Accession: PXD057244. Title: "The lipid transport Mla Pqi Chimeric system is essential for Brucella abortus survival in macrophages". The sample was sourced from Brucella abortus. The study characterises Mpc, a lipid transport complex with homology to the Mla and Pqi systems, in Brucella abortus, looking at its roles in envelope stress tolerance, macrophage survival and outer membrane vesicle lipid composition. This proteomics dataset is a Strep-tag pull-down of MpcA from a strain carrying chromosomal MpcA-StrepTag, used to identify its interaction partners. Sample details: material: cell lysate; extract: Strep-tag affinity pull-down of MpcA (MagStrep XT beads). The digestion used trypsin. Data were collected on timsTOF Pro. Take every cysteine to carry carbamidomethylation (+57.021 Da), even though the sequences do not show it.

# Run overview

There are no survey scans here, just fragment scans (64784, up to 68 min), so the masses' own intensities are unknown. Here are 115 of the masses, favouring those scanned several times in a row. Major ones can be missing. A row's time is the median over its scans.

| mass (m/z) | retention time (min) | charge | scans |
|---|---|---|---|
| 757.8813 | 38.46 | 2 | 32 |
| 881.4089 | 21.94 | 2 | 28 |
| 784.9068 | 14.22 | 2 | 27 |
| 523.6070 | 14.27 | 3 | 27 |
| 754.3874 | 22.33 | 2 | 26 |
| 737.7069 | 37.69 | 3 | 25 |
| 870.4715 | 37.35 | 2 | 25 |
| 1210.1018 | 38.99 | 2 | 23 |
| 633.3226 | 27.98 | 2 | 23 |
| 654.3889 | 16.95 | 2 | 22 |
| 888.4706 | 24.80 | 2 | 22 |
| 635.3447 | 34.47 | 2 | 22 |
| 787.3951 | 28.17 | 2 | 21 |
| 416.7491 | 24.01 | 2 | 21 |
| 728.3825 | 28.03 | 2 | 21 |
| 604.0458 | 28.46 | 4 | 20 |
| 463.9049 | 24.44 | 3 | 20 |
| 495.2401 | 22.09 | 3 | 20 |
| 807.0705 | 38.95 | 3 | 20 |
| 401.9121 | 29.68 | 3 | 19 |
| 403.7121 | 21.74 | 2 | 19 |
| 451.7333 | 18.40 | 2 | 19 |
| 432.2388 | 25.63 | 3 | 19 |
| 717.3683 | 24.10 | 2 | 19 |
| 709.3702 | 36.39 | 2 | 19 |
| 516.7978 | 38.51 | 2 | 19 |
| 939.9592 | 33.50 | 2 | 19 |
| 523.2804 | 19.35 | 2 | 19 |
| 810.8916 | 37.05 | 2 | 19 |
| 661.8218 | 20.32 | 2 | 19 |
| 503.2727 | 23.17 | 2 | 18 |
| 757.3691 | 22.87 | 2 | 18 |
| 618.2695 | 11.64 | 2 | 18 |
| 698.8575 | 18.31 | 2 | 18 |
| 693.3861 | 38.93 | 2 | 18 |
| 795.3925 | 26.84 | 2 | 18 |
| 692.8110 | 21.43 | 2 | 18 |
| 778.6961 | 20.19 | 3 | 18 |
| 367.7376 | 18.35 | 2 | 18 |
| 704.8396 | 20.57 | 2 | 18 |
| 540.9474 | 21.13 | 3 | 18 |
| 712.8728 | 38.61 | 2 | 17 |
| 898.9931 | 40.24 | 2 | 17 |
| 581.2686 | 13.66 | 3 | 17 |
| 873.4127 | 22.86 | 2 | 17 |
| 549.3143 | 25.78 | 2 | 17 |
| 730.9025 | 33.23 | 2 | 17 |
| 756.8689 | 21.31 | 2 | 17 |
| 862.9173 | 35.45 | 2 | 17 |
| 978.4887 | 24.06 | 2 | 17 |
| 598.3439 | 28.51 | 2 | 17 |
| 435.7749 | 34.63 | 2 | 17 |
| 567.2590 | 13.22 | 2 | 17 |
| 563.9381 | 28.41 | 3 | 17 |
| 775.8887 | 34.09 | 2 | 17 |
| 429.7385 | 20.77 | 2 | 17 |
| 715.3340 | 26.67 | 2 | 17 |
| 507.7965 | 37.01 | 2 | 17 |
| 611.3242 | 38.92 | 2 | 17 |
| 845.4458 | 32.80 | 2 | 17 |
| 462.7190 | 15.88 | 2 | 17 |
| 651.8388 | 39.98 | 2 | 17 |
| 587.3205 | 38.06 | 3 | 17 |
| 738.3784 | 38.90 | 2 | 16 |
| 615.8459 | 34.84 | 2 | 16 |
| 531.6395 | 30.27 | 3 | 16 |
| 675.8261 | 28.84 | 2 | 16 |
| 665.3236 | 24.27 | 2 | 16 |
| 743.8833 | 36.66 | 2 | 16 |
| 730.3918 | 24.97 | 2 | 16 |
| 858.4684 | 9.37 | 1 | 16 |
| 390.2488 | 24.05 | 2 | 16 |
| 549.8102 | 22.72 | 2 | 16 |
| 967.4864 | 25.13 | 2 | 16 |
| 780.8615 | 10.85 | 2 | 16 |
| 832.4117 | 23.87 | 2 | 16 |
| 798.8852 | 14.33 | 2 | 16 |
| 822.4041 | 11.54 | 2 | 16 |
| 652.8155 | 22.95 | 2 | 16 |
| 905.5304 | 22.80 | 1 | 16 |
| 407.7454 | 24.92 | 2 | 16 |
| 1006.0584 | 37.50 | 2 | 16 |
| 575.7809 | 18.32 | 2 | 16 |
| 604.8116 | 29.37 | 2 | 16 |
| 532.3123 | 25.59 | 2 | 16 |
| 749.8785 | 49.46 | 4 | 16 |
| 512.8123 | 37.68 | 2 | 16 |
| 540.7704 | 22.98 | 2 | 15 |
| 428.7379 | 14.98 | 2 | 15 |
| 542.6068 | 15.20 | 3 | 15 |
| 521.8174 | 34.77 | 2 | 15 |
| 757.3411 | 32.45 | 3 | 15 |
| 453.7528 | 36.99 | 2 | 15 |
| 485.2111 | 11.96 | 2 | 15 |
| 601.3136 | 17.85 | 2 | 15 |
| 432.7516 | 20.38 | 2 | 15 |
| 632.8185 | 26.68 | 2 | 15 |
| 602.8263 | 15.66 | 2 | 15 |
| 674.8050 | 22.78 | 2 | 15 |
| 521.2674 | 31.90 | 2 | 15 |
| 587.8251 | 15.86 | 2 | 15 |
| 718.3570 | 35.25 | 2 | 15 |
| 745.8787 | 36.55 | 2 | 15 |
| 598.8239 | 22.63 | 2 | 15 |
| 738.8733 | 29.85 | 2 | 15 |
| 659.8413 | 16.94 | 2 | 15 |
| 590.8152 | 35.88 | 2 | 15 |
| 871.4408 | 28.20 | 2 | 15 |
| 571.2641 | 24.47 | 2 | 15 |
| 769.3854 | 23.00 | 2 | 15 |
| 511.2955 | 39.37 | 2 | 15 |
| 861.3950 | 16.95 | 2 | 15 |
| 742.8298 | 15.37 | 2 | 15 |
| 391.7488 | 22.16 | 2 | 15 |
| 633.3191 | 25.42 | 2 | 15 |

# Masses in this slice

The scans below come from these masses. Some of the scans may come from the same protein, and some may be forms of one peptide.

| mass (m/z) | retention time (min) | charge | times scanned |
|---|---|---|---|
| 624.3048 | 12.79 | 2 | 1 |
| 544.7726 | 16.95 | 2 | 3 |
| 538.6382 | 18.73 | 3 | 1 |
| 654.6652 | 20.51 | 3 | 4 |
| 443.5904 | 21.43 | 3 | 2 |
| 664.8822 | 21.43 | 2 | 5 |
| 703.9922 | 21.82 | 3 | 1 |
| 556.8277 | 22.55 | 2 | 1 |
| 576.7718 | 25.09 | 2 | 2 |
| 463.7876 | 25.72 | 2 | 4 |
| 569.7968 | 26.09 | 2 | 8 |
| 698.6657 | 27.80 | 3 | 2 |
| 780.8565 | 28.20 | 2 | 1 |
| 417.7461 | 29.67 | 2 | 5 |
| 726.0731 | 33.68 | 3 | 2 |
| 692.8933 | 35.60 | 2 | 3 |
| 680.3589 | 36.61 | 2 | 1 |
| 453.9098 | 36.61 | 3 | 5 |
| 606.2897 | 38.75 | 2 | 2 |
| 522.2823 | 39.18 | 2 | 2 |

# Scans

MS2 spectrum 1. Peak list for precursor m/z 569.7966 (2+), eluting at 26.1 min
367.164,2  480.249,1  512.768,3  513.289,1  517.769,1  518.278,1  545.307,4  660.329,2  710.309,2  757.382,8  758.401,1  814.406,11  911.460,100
Peptide: NLPGPDLGAER (0.99)
Ions assigned: 512.768 = y10^2+; 545.307 = y5; 660.329 = y6; 757.382 = y7; 814.406 = y8; 911.460 = y9

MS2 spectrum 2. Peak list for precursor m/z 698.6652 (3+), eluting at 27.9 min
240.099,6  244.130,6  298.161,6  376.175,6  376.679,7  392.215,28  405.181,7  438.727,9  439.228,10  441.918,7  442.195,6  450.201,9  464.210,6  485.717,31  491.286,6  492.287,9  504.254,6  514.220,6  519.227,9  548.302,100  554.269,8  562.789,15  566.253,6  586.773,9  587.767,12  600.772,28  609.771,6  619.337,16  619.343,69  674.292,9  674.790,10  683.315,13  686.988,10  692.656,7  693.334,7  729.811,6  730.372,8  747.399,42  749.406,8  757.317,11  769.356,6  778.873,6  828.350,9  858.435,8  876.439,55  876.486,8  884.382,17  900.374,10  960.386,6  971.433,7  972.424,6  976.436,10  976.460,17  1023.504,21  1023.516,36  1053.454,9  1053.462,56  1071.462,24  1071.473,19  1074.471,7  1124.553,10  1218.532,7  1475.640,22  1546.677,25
Peptide: AAALCHSGMATFEQAGVSASK (0.99)
Ions assigned: 244.130 = internal-GVS; 392.215 = y4; 438.727 = y9^2+; 450.201 = b9^2+; 485.717 = b10^2+; 491.286 = y5; 548.302 = y6; 554.269 = y11-NH3^2+; 562.789 = y11^2+; 600.772 = b12-H2O^2+; 609.771 = b12^2+; 619.343 = y7; 674.292 = b13^2+; 674.790 = b13^2+ iso1; 683.315 = y14-H2O^2+; 692.656 = precursor-H2O^3+; 729.811 = b14-NH3^2+; 730.372 = y8-NH3; 747.399 = y8; 858.435 = y9-H2O; 876.439 = y9; 884.382 = y17^2+; 976.460 = y19^2+; 1023.516 = y10; 1053.462 = b11-H2O; 1071.473 = b11; 1124.553 = y11; 1218.532 = b12; 1475.640 = b14; 1546.677 = b15

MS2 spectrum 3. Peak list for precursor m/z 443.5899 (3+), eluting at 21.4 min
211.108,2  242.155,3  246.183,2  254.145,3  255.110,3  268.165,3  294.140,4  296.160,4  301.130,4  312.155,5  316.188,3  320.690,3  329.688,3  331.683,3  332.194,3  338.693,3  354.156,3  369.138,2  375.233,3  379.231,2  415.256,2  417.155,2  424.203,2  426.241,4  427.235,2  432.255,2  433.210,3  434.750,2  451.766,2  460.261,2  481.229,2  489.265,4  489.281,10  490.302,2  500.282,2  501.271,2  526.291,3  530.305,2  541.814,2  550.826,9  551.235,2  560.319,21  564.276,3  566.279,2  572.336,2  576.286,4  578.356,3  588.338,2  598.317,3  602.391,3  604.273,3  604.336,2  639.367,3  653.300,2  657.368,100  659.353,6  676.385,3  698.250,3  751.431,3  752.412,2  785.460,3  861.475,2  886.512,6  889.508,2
Peptide: EVTLTKPAGSLGR (0.99)
Ions assigned: 211.108 = b2-H2O; 312.155 = b3-H2O; 316.188 = internal-TLT; 415.256 = internal-VTLT; 432.255 = y4; 434.750 = y9-H2O^2+; 489.281 = y5; 526.291 = b5-H2O; 541.814 = y11-H2O^2+; 550.826 = y11^2+; 560.319 = y6; 639.367 = y7-H2O; 657.368 = y7; 751.431 = b7-H2O; 752.412 = b7-NH3; 785.460 = y8; 886.512 = y9

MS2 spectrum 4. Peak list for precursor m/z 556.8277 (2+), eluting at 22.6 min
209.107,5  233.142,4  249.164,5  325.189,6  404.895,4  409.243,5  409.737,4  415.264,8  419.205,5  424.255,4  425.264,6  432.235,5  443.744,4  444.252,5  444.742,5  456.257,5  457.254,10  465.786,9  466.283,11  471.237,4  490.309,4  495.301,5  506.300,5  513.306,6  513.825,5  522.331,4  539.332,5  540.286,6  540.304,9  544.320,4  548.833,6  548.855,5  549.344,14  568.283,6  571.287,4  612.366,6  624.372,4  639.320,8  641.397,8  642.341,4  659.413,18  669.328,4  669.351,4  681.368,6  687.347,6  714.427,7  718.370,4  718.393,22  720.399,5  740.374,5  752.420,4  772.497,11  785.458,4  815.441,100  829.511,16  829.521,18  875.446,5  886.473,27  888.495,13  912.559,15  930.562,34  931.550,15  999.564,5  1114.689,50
Peptide: LLAPYVHATK (0.99)
Ions assigned: 443.744 = y8^2+; 456.257 = y4; 471.237 = internal-YVHA; 718.393 = y6; 815.441 = y7; 886.473 = y8; 999.564 = y9

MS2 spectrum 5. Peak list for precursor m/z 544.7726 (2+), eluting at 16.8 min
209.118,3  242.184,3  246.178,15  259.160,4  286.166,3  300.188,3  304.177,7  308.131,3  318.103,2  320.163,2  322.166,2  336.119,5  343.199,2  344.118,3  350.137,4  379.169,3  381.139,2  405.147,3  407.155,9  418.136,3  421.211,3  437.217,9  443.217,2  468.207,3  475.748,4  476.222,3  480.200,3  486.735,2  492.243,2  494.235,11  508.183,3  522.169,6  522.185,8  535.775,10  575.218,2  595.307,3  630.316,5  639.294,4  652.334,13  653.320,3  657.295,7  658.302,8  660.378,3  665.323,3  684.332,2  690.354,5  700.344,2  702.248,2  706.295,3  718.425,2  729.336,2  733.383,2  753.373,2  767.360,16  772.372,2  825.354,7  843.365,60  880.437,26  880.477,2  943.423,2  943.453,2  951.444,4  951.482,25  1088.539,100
Peptide: HALDGYADVK (0.99)
Ions assigned: 246.178 = y2; 304.177 = b3-H2O; 336.119 = internal-DGY; 343.199 = y3-H2O; 350.137 = internal-YAD; 407.155 = internal-DGYA; 437.217 = b4; 476.222 = b5-H2O; 494.235 = b5; 535.775 = precursor-H2O^2+; 595.307 = y5; 639.294 = b6-H2O; 652.334 = y6; 657.295 = b6; 767.360 = y7; 825.354 = b8-H2O; 843.365 = b8; 880.437 = y8; 951.482 = y9; 1088.539 = precursor

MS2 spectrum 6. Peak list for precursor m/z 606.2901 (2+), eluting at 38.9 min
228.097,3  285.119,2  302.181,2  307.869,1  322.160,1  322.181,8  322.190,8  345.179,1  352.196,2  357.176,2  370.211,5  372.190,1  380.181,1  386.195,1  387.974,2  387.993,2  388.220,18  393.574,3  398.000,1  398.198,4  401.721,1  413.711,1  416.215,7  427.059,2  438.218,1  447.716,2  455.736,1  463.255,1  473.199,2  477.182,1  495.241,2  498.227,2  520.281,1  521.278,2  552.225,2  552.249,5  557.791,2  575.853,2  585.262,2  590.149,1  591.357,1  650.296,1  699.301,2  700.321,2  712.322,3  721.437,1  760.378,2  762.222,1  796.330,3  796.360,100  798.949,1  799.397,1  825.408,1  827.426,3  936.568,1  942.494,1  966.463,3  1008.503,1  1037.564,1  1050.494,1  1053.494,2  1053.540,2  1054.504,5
Peptide: SASGLPFDDFR (0.99)
Ions assigned: 228.097 = b3-H2O; 285.119 = b4-H2O; 322.190 = y2; 388.220 = a5; 398.198 = b5-H2O; 416.215 = b5; 552.249 = y4; 699.301 = y5; 796.360 = y6; 966.463 = y8; 1053.494 = y9

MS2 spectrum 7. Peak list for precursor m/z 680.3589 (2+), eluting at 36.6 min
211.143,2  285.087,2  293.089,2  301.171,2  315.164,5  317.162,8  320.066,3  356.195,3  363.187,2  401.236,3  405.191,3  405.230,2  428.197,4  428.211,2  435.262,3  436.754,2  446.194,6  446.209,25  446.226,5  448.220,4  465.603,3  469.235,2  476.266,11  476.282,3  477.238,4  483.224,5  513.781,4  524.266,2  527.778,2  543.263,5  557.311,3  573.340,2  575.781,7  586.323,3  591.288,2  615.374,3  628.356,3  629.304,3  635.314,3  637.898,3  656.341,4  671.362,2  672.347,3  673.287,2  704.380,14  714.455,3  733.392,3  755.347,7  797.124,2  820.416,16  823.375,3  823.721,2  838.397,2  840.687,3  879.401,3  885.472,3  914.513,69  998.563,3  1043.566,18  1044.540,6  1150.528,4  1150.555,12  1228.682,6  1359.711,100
Peptide: MGKEPLLDLGMR (0.99)
Ions assigned: 315.164 = internal-GKE; 317.162 = b3; 363.187 = y3; 428.197 = b4-H2O; 446.209 = b4; 476.266 = y4; 527.778 = b10^2+; 543.263 = b5; 586.323 = y10^2+; 591.288 = y5; 656.341 = b6; 671.362 = precursor-H2O^2+; 704.380 = y6; 914.513 = y8; 1043.566 = y9; 1228.682 = y11; 1359.711 = precursor

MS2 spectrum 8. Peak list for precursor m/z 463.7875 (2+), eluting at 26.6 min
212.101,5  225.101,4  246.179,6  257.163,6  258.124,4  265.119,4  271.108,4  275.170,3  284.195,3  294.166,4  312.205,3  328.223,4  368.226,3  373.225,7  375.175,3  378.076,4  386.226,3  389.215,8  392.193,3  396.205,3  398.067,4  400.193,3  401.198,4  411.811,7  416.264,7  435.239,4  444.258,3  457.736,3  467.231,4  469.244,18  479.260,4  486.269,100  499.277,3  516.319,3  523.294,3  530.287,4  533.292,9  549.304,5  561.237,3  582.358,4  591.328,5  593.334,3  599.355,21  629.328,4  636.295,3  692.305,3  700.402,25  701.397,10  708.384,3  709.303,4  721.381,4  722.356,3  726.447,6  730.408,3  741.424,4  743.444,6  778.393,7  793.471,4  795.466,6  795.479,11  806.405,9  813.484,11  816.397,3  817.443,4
Peptide: ILTIPNAGK (0.99)
Ions assigned: 257.163 = y3-H2O; 275.170 = y3; 328.223 = b3; 389.215 = y4; 469.244 = y5-NH3; 486.269 = y5; 599.355 = y6; 700.402 = y7; 795.479 = y8-H2O; 813.484 = y8

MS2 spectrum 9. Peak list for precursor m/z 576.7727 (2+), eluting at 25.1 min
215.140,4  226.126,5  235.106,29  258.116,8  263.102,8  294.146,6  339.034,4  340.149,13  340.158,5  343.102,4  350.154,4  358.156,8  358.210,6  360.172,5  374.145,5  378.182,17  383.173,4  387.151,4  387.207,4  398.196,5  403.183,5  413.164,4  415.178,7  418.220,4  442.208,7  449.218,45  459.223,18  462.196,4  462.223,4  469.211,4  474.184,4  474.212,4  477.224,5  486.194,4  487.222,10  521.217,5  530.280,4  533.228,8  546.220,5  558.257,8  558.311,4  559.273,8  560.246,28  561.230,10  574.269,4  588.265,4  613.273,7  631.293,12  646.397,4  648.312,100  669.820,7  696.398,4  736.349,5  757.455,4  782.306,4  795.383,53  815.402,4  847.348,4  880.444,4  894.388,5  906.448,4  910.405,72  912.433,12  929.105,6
Peptide: ELDFAQACAK (0.99)
Ions assigned: 215.140 = a2; 235.106 = internal-DF-CO; 263.102 = internal-DF; 340.149 = b3-H2O; 358.156 = b3; 360.172 = y3-H2O; 378.182 = y3; 398.196 = y7^2+; 449.218 = y4; 462.196 = internal-DFAQ; 487.222 = b4-H2O; 558.257 = b5-H2O; 560.246 = y5-NH3; 631.293 = y6-NH3; 648.312 = y6; 795.383 = y7; 910.405 = y8

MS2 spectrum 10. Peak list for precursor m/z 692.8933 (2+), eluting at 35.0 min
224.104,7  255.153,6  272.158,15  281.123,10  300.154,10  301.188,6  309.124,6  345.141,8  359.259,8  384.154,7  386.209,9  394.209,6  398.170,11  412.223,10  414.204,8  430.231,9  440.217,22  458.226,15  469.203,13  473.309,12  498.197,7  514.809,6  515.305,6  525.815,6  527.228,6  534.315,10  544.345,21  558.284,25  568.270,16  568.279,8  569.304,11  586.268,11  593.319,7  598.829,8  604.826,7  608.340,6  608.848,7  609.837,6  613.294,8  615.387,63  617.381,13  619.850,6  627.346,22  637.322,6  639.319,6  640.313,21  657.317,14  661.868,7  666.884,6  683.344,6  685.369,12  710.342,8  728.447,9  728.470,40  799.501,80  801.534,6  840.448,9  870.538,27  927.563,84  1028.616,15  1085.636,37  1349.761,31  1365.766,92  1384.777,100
Peptide: LGEGTGAALAANIVK (0.99)
Ions assigned: 272.158 = a3; 300.154 = b3; 345.141 = internal-GEGT; 359.259 = y3; 430.231 = a5; 440.217 = b5-H2O; 458.226 = b5; 473.309 = y4; 514.809 = y11^2+; 534.315 = y12-H2O^2+; 544.345 = y5; 568.270 = b7-H2O; 598.829 = y13-H2O^2+; 615.387 = y6; 627.346 = y14-H2O^2+; 639.319 = b8-H2O; 657.317 = b8; 728.470 = y7; 799.501 = y8; 870.538 = y9; 927.563 = y10; 1028.616 = y11; 1085.636 = y12; 1384.777 = precursor

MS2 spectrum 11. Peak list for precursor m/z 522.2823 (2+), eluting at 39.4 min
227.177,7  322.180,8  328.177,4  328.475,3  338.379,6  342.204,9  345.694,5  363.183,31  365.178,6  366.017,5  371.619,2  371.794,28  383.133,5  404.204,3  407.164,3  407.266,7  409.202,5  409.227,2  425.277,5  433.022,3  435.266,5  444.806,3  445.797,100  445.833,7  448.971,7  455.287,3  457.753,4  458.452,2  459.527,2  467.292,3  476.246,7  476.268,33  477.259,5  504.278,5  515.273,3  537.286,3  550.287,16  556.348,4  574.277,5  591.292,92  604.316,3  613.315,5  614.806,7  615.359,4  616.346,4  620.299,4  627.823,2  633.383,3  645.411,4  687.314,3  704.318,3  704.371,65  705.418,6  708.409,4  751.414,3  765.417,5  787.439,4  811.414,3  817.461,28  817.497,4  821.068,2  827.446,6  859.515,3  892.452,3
Relative to scan 7, the neutral mass is about 316.15 Da lighter. Recurring here: that scan's y3, y4, y5 and y6.
Peptide: EPLLDLGMR (0.99)
Ions assigned: 227.177 = internal-LL; 322.180 = b3-H2O; 342.204 = internal-LLD; 363.183 = y3; 409.227 = y7^2+; 435.266 = b4-H2O; 455.287 = internal-LLDL; 457.753 = y8^2+; 476.268 = y4; 550.287 = b5-H2O; 591.292 = y5; 704.371 = y6; 817.461 = y7

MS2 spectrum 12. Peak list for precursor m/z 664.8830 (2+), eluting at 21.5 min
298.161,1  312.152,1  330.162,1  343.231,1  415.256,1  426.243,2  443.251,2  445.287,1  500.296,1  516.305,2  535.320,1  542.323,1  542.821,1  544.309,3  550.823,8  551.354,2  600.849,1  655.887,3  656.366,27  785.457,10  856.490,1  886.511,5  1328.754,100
The same neutral mass as scan 3, at another charge and at about the same time. Recurring here: that scan's y8, y9 and y11^2+.
Peptide: EVTLTKPAGSLGR (0.90)
Ions assigned: 312.152 = b3-H2O; 330.162 = b3; 343.231 = internal-LTK; 415.256 = a4; 443.251 = b4; 500.296 = y10^2+; 550.823 = y11^2+; 655.887 = precursor-H2O^2+; 656.366 = precursor-NH3^2+; 785.457 = y8; 886.511 = y9; 1328.754 = precursor

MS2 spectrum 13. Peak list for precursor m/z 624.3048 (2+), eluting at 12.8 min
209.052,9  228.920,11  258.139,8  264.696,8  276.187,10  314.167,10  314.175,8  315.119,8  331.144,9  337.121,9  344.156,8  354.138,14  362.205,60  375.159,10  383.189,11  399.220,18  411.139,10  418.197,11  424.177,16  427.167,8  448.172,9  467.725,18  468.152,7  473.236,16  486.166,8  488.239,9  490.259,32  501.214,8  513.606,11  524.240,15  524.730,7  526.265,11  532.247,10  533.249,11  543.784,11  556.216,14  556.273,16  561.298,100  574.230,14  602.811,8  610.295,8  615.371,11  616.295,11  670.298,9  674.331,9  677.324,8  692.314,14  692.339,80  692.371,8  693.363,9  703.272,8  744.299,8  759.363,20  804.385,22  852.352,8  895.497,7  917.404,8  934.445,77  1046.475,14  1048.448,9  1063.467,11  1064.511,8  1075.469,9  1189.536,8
Peptide: ALENQMAQSQK (0.99)
Ions assigned: 314.167 = b3; 331.144 = internal-QMA; 344.156 = internal-QSQ; 362.205 = y3; 467.725 = y8^2+; 473.236 = y4-NH3; 490.259 = y4; 532.247 = y9^2+; 556.273 = b5; 561.298 = y5; 670.298 = b6-NH3; 674.331 = y6-H2O; 692.339 = y6; 917.404 = y8-NH3; 934.445 = y8; 1046.475 = y9-NH3; 1063.467 = y9

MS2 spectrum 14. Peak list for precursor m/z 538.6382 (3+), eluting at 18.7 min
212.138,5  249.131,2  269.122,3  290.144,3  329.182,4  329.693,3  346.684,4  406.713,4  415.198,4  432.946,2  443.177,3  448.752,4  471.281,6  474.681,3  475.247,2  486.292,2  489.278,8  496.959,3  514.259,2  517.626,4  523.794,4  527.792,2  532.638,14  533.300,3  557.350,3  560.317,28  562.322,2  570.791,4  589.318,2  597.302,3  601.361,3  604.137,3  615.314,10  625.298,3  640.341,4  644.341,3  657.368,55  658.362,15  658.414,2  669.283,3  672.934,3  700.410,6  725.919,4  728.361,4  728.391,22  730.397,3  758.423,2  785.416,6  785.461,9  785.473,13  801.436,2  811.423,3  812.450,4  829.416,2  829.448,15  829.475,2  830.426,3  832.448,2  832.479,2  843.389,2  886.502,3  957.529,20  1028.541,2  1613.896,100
Against scan 12, the neutral mass is about 285.14 Da heavier. The peaks in common include scan 12's y8 and y9. Moved by the same mass: scan 12's b3 to 615.314 (b5 here), b4 to 728.391 (b6 here).
Peptide: EREVTLTKPAGSLGR (0.99)
Ions assigned: 269.122 = b2-NH3; 329.182 = y7^2+; 406.713 = b7-NH3^2+; 415.198 = b3; 489.278 = y5; 514.259 = b4; 527.792 = b9^2+; 532.638 = precursor-H2O^3+; 560.317 = y6; 597.302 = b5-H2O; 615.314 = b5; 640.341 = y7-NH3; 657.368 = y7; 728.391 = b6; 785.461 = y8; 811.423 = b7-H2O; 829.448 = b7; 886.502 = y9; 957.529 = b8; 1613.896 = precursor

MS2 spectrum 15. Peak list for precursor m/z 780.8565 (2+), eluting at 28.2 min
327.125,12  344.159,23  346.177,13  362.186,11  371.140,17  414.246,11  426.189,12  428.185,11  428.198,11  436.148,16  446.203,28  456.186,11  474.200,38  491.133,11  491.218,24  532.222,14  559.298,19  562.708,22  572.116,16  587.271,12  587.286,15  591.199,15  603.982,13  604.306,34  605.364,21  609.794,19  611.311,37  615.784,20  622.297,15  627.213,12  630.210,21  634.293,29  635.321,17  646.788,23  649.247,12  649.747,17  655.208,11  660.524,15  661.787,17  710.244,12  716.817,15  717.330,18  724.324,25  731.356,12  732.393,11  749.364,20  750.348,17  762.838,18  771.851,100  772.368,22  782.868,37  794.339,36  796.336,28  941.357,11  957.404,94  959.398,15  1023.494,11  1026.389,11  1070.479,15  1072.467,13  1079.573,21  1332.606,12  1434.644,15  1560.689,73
Peptide: QTGGFIYCDSEVGK (0.90)
Ions assigned: 327.125 = b4-NH3; 344.159 = b4; 474.200 = b5-NH3; 491.218 = b5; 587.286 = b6-NH3; 604.306 = b6; 634.293 = y6; 716.817 = y13^2+; 749.364 = b7-H2O; 750.348 = b7-NH3; 771.851 = precursor-H2O^2+; 794.339 = y7; 957.404 = y8; 1070.479 = y9; 1560.689 = precursor

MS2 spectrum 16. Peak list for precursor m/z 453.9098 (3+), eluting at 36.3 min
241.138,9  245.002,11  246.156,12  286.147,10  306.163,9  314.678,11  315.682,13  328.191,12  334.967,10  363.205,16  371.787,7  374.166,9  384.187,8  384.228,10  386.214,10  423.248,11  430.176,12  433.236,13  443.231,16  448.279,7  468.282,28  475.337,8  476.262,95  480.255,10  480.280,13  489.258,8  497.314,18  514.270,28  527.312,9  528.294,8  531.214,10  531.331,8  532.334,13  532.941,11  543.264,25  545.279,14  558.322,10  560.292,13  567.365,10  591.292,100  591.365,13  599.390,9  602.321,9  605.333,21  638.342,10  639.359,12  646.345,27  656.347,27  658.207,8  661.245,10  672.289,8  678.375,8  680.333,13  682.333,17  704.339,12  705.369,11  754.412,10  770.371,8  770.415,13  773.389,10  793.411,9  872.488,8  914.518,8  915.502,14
Same neutral mass as scan 7, at another charge and at about the same time. Recurring here: scan 7's b5, b6, y4, y5 and y8.
Peptide: MGKEPLLDLGMR (0.99)
Ions assigned: 306.163 = y2; 468.282 = internal-KEPL; 476.262 = y4; 543.264 = b5; 591.292 = y5; 638.342 = b6-H2O; 656.347 = b6; 914.518 = y8

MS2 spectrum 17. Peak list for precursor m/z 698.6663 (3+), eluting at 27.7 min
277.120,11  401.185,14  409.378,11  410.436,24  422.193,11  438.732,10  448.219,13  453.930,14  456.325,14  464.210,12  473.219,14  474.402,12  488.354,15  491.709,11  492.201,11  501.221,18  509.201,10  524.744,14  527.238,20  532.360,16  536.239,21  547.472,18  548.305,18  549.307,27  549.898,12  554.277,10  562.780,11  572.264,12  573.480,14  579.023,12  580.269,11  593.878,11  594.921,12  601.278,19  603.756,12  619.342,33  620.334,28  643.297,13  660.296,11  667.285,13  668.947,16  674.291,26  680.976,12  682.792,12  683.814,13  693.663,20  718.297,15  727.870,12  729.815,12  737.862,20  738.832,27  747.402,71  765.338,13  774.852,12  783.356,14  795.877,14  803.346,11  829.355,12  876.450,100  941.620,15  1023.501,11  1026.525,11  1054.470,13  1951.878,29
Same precursor as scan 2 and at about the same time. The peaks in common include scan 2's b13^2+, y6, y7, y8, y9, y9^2+, y10 and y11^2+.
Peptide: AAALCHSGMATFEQAGVSASK (0.90)
Ions assigned: 438.732 = y9^2+; 527.238 = b11-H2O^2+; 536.239 = b11^2+; 548.305 = y6; 554.277 = y11-NH3^2+; 562.780 = y11^2+; 619.342 = y7; 674.291 = b13^2+; 683.814 = y14-NH3^2+; 729.815 = b14-NH3^2+; 747.402 = y8; 765.338 = b15-NH3^2+; 795.877 = y16-NH3^2+; 876.450 = y9; 1023.501 = y10; 1951.878 = y19

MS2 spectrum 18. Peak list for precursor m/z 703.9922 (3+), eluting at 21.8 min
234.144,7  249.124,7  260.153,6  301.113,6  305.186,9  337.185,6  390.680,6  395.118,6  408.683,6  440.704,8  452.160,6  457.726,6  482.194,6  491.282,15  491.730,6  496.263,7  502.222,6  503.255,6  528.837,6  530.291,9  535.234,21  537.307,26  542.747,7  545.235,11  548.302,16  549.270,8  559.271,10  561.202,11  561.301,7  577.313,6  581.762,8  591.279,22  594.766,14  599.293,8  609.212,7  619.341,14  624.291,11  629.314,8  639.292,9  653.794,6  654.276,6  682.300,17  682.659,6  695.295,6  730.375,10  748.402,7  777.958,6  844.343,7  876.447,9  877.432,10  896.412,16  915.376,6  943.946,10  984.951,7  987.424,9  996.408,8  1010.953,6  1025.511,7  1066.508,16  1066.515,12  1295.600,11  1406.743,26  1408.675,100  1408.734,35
Relative to scan 17, the neutral mass is about 15.98 Da heavier. Recurring here: scan 17's y6, y7 and y9.
Peptide: AAALCHSGM(+15.99)ATFEQAGVSASK (0.90)
Ions assigned: 234.144 = y2; 305.186 = y3; 491.282 = y5; 503.255 = y10-H2O^2+; 530.291 = y6-H2O; 535.234 = b11-H2O^2+; 548.302 = y6; 619.341 = y7; 624.291 = b6; 682.300 = b13^2+; 682.659 = precursor-CH4SO^3+; 730.375 = y8-NH3; 876.447 = y9; 915.376 = b9; 1010.953 = y20-H2O^2+

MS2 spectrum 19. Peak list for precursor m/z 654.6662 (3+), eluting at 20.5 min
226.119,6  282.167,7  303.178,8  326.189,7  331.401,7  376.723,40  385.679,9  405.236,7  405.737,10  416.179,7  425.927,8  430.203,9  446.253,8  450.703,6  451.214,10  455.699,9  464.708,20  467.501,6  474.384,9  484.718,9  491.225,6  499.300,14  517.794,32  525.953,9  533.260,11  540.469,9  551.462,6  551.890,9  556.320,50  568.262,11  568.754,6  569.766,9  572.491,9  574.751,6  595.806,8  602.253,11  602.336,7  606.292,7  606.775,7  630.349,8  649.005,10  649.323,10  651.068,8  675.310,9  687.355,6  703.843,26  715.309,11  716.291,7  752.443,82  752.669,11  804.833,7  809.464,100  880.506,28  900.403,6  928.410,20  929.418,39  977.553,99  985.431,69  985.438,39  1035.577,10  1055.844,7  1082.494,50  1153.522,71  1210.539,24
Peptide: no confident match

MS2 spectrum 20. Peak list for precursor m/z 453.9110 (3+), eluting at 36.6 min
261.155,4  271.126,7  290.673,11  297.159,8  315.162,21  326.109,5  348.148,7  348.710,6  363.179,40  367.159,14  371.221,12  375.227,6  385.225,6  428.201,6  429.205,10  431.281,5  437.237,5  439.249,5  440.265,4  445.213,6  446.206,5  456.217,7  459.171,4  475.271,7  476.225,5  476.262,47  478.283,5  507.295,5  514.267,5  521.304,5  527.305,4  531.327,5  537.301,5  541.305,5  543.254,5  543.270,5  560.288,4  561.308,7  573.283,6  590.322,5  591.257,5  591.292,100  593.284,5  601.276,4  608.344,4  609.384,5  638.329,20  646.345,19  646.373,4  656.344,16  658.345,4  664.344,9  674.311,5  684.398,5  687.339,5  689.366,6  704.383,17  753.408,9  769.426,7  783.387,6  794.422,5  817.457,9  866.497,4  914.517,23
Same precursor as scan 16 and at about the same time. Recurring here: that scan's b5, b6, y4, y5 and y8.
Peptide: MGKEPLLDLGMR (0.99)
Ions assigned: 363.179 = y3; 385.225 = b7^2+; 428.201 = b4-H2O; 446.206 = b4; 476.262 = y4; 543.254 = b5; 573.283 = y5-H2O; 591.292 = y5; 638.329 = b6-H2O; 656.344 = b6; 687.339 = y6-NH3; 704.383 = y6; 769.426 = b7; 817.457 = y7; 914.517 = y8

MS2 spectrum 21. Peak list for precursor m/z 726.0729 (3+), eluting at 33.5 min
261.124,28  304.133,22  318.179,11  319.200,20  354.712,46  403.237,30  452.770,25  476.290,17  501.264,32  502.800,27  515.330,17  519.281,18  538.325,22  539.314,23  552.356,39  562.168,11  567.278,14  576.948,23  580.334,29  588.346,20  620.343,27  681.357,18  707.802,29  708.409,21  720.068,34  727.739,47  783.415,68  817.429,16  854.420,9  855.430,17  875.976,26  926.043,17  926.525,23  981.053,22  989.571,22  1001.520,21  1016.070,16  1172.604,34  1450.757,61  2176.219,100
Peptide: TPQVNRPLVAVFAGNHGVTAK (0.90)
Ions assigned: 319.200 = y3; 501.264 = y10^2+; 588.346 = b11^2+; 720.068 = precursor-H2O^3+; 783.415 = y8; 981.053 = y19-NH3^2+; 989.571 = y19^2+; 1001.520 = y10; 2176.219 = precursor

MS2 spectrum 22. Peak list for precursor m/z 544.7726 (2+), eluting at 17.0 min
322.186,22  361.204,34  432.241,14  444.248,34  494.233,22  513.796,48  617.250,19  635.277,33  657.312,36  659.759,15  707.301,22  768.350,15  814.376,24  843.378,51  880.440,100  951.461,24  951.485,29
The same precursor as scan 5 and at about the same time. The peaks in common include that scan's b5, b8, y8 and y9.
Peptide: HALDGYADVK (0.99)
Ions assigned: 322.186 = b3; 361.204 = y3; 432.241 = y4; 494.233 = b5; 657.312 = b6; 843.378 = b8; 880.440 = y8; 951.485 = y9

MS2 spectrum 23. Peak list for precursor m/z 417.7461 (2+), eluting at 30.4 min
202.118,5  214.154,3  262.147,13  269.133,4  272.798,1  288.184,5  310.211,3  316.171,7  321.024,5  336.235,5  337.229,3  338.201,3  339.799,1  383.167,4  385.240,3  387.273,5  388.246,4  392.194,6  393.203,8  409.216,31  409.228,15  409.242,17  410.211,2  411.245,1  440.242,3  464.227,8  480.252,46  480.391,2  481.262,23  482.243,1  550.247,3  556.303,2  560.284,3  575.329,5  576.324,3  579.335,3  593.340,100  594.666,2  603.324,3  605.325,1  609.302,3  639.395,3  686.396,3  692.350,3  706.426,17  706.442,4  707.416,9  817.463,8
Peptide: QLLAFSR (0.99)
Ions assigned: 214.154 = a2; 262.147 = y2; 337.229 = b3-H2O; 338.201 = b3-NH3; 392.194 = y3-NH3; 409.216 = y3; 409.228 = precursor-NH3^2+; 409.242 = b4-NH3; 480.252 = y4; 556.303 = b5-NH3; 575.329 = y5-H2O; 576.324 = y5-NH3; 593.340 = y5; 706.426 = y6

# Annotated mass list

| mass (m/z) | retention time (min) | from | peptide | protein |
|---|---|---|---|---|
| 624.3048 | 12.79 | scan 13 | ALENQMAQSQK | cckA |
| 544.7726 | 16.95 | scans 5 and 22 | HALDGYADVK | queC |
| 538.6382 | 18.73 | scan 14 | EREVTLTKPAGSLGR | cobT |
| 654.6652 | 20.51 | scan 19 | unlabelled | - |
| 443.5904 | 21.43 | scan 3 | EVTLTKPAGSLGR | cobT |
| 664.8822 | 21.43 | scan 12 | EVTLTKPAGSLGR | cobT |
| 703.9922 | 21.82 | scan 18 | AAALCHSGM(+15.99)ATFEQAGVSASK | cobT |
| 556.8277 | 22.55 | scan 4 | LLAPYVHATK | queC |
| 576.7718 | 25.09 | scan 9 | ELDFAQACAK | queC |
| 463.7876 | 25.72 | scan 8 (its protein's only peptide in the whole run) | ILTIPNAGK | AcrB/AcrD/AcrF multidrug efflux protein (Q579D3) (rests on one peptide) |
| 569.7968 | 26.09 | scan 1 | NLPGPDLGAER | cobT |
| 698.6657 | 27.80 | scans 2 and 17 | AAALCHSGMATFEQAGVSASK | cobT |
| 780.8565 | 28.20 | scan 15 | QTGGFIYCDSEVGK | cckA |
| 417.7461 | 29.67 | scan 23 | QLLAFSR | cckA |
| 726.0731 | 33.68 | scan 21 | TPQVNRPLVAVFAGNHGVTAK | cobT |
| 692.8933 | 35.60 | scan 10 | LGEGTGAALAANIVK | cobT |
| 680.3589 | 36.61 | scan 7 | MGKEPLLDLGMR | cobT |
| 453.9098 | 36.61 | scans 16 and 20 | MGKEPLLDLGMR | cobT |
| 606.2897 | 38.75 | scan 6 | SASGLPFDDFR | cobT |
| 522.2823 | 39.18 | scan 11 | EPLLDLGMR | cobT |

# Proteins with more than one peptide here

- Scans 1, 2, 3, 6, 7, 10, 11, 12, 14, 16, 17, 18, 20 and 21: 9 peptides of Nicotinate-nucleotide--dimethylbenzimidazole phosphoribosyltransferase (cobT, Q57DN9). These scans cover residues 2-12, 17-27, 31-45, 61-81 and 292-339 of its 339 residues.
- Scans 4, 5, 9 and 22: 3 peptides of 7-cyano-7-deazaguanine synthase (queC, Q57AT2). These scans cover residues 41-50 and 146-165 of its 232 residues.
- Scans 13, 15 and 23: 3 peptides of Sensor kinase CckA (cckA, P0DOA0). These scans cover residues 554-564, 623-629 and 772-785 of its 945 residues.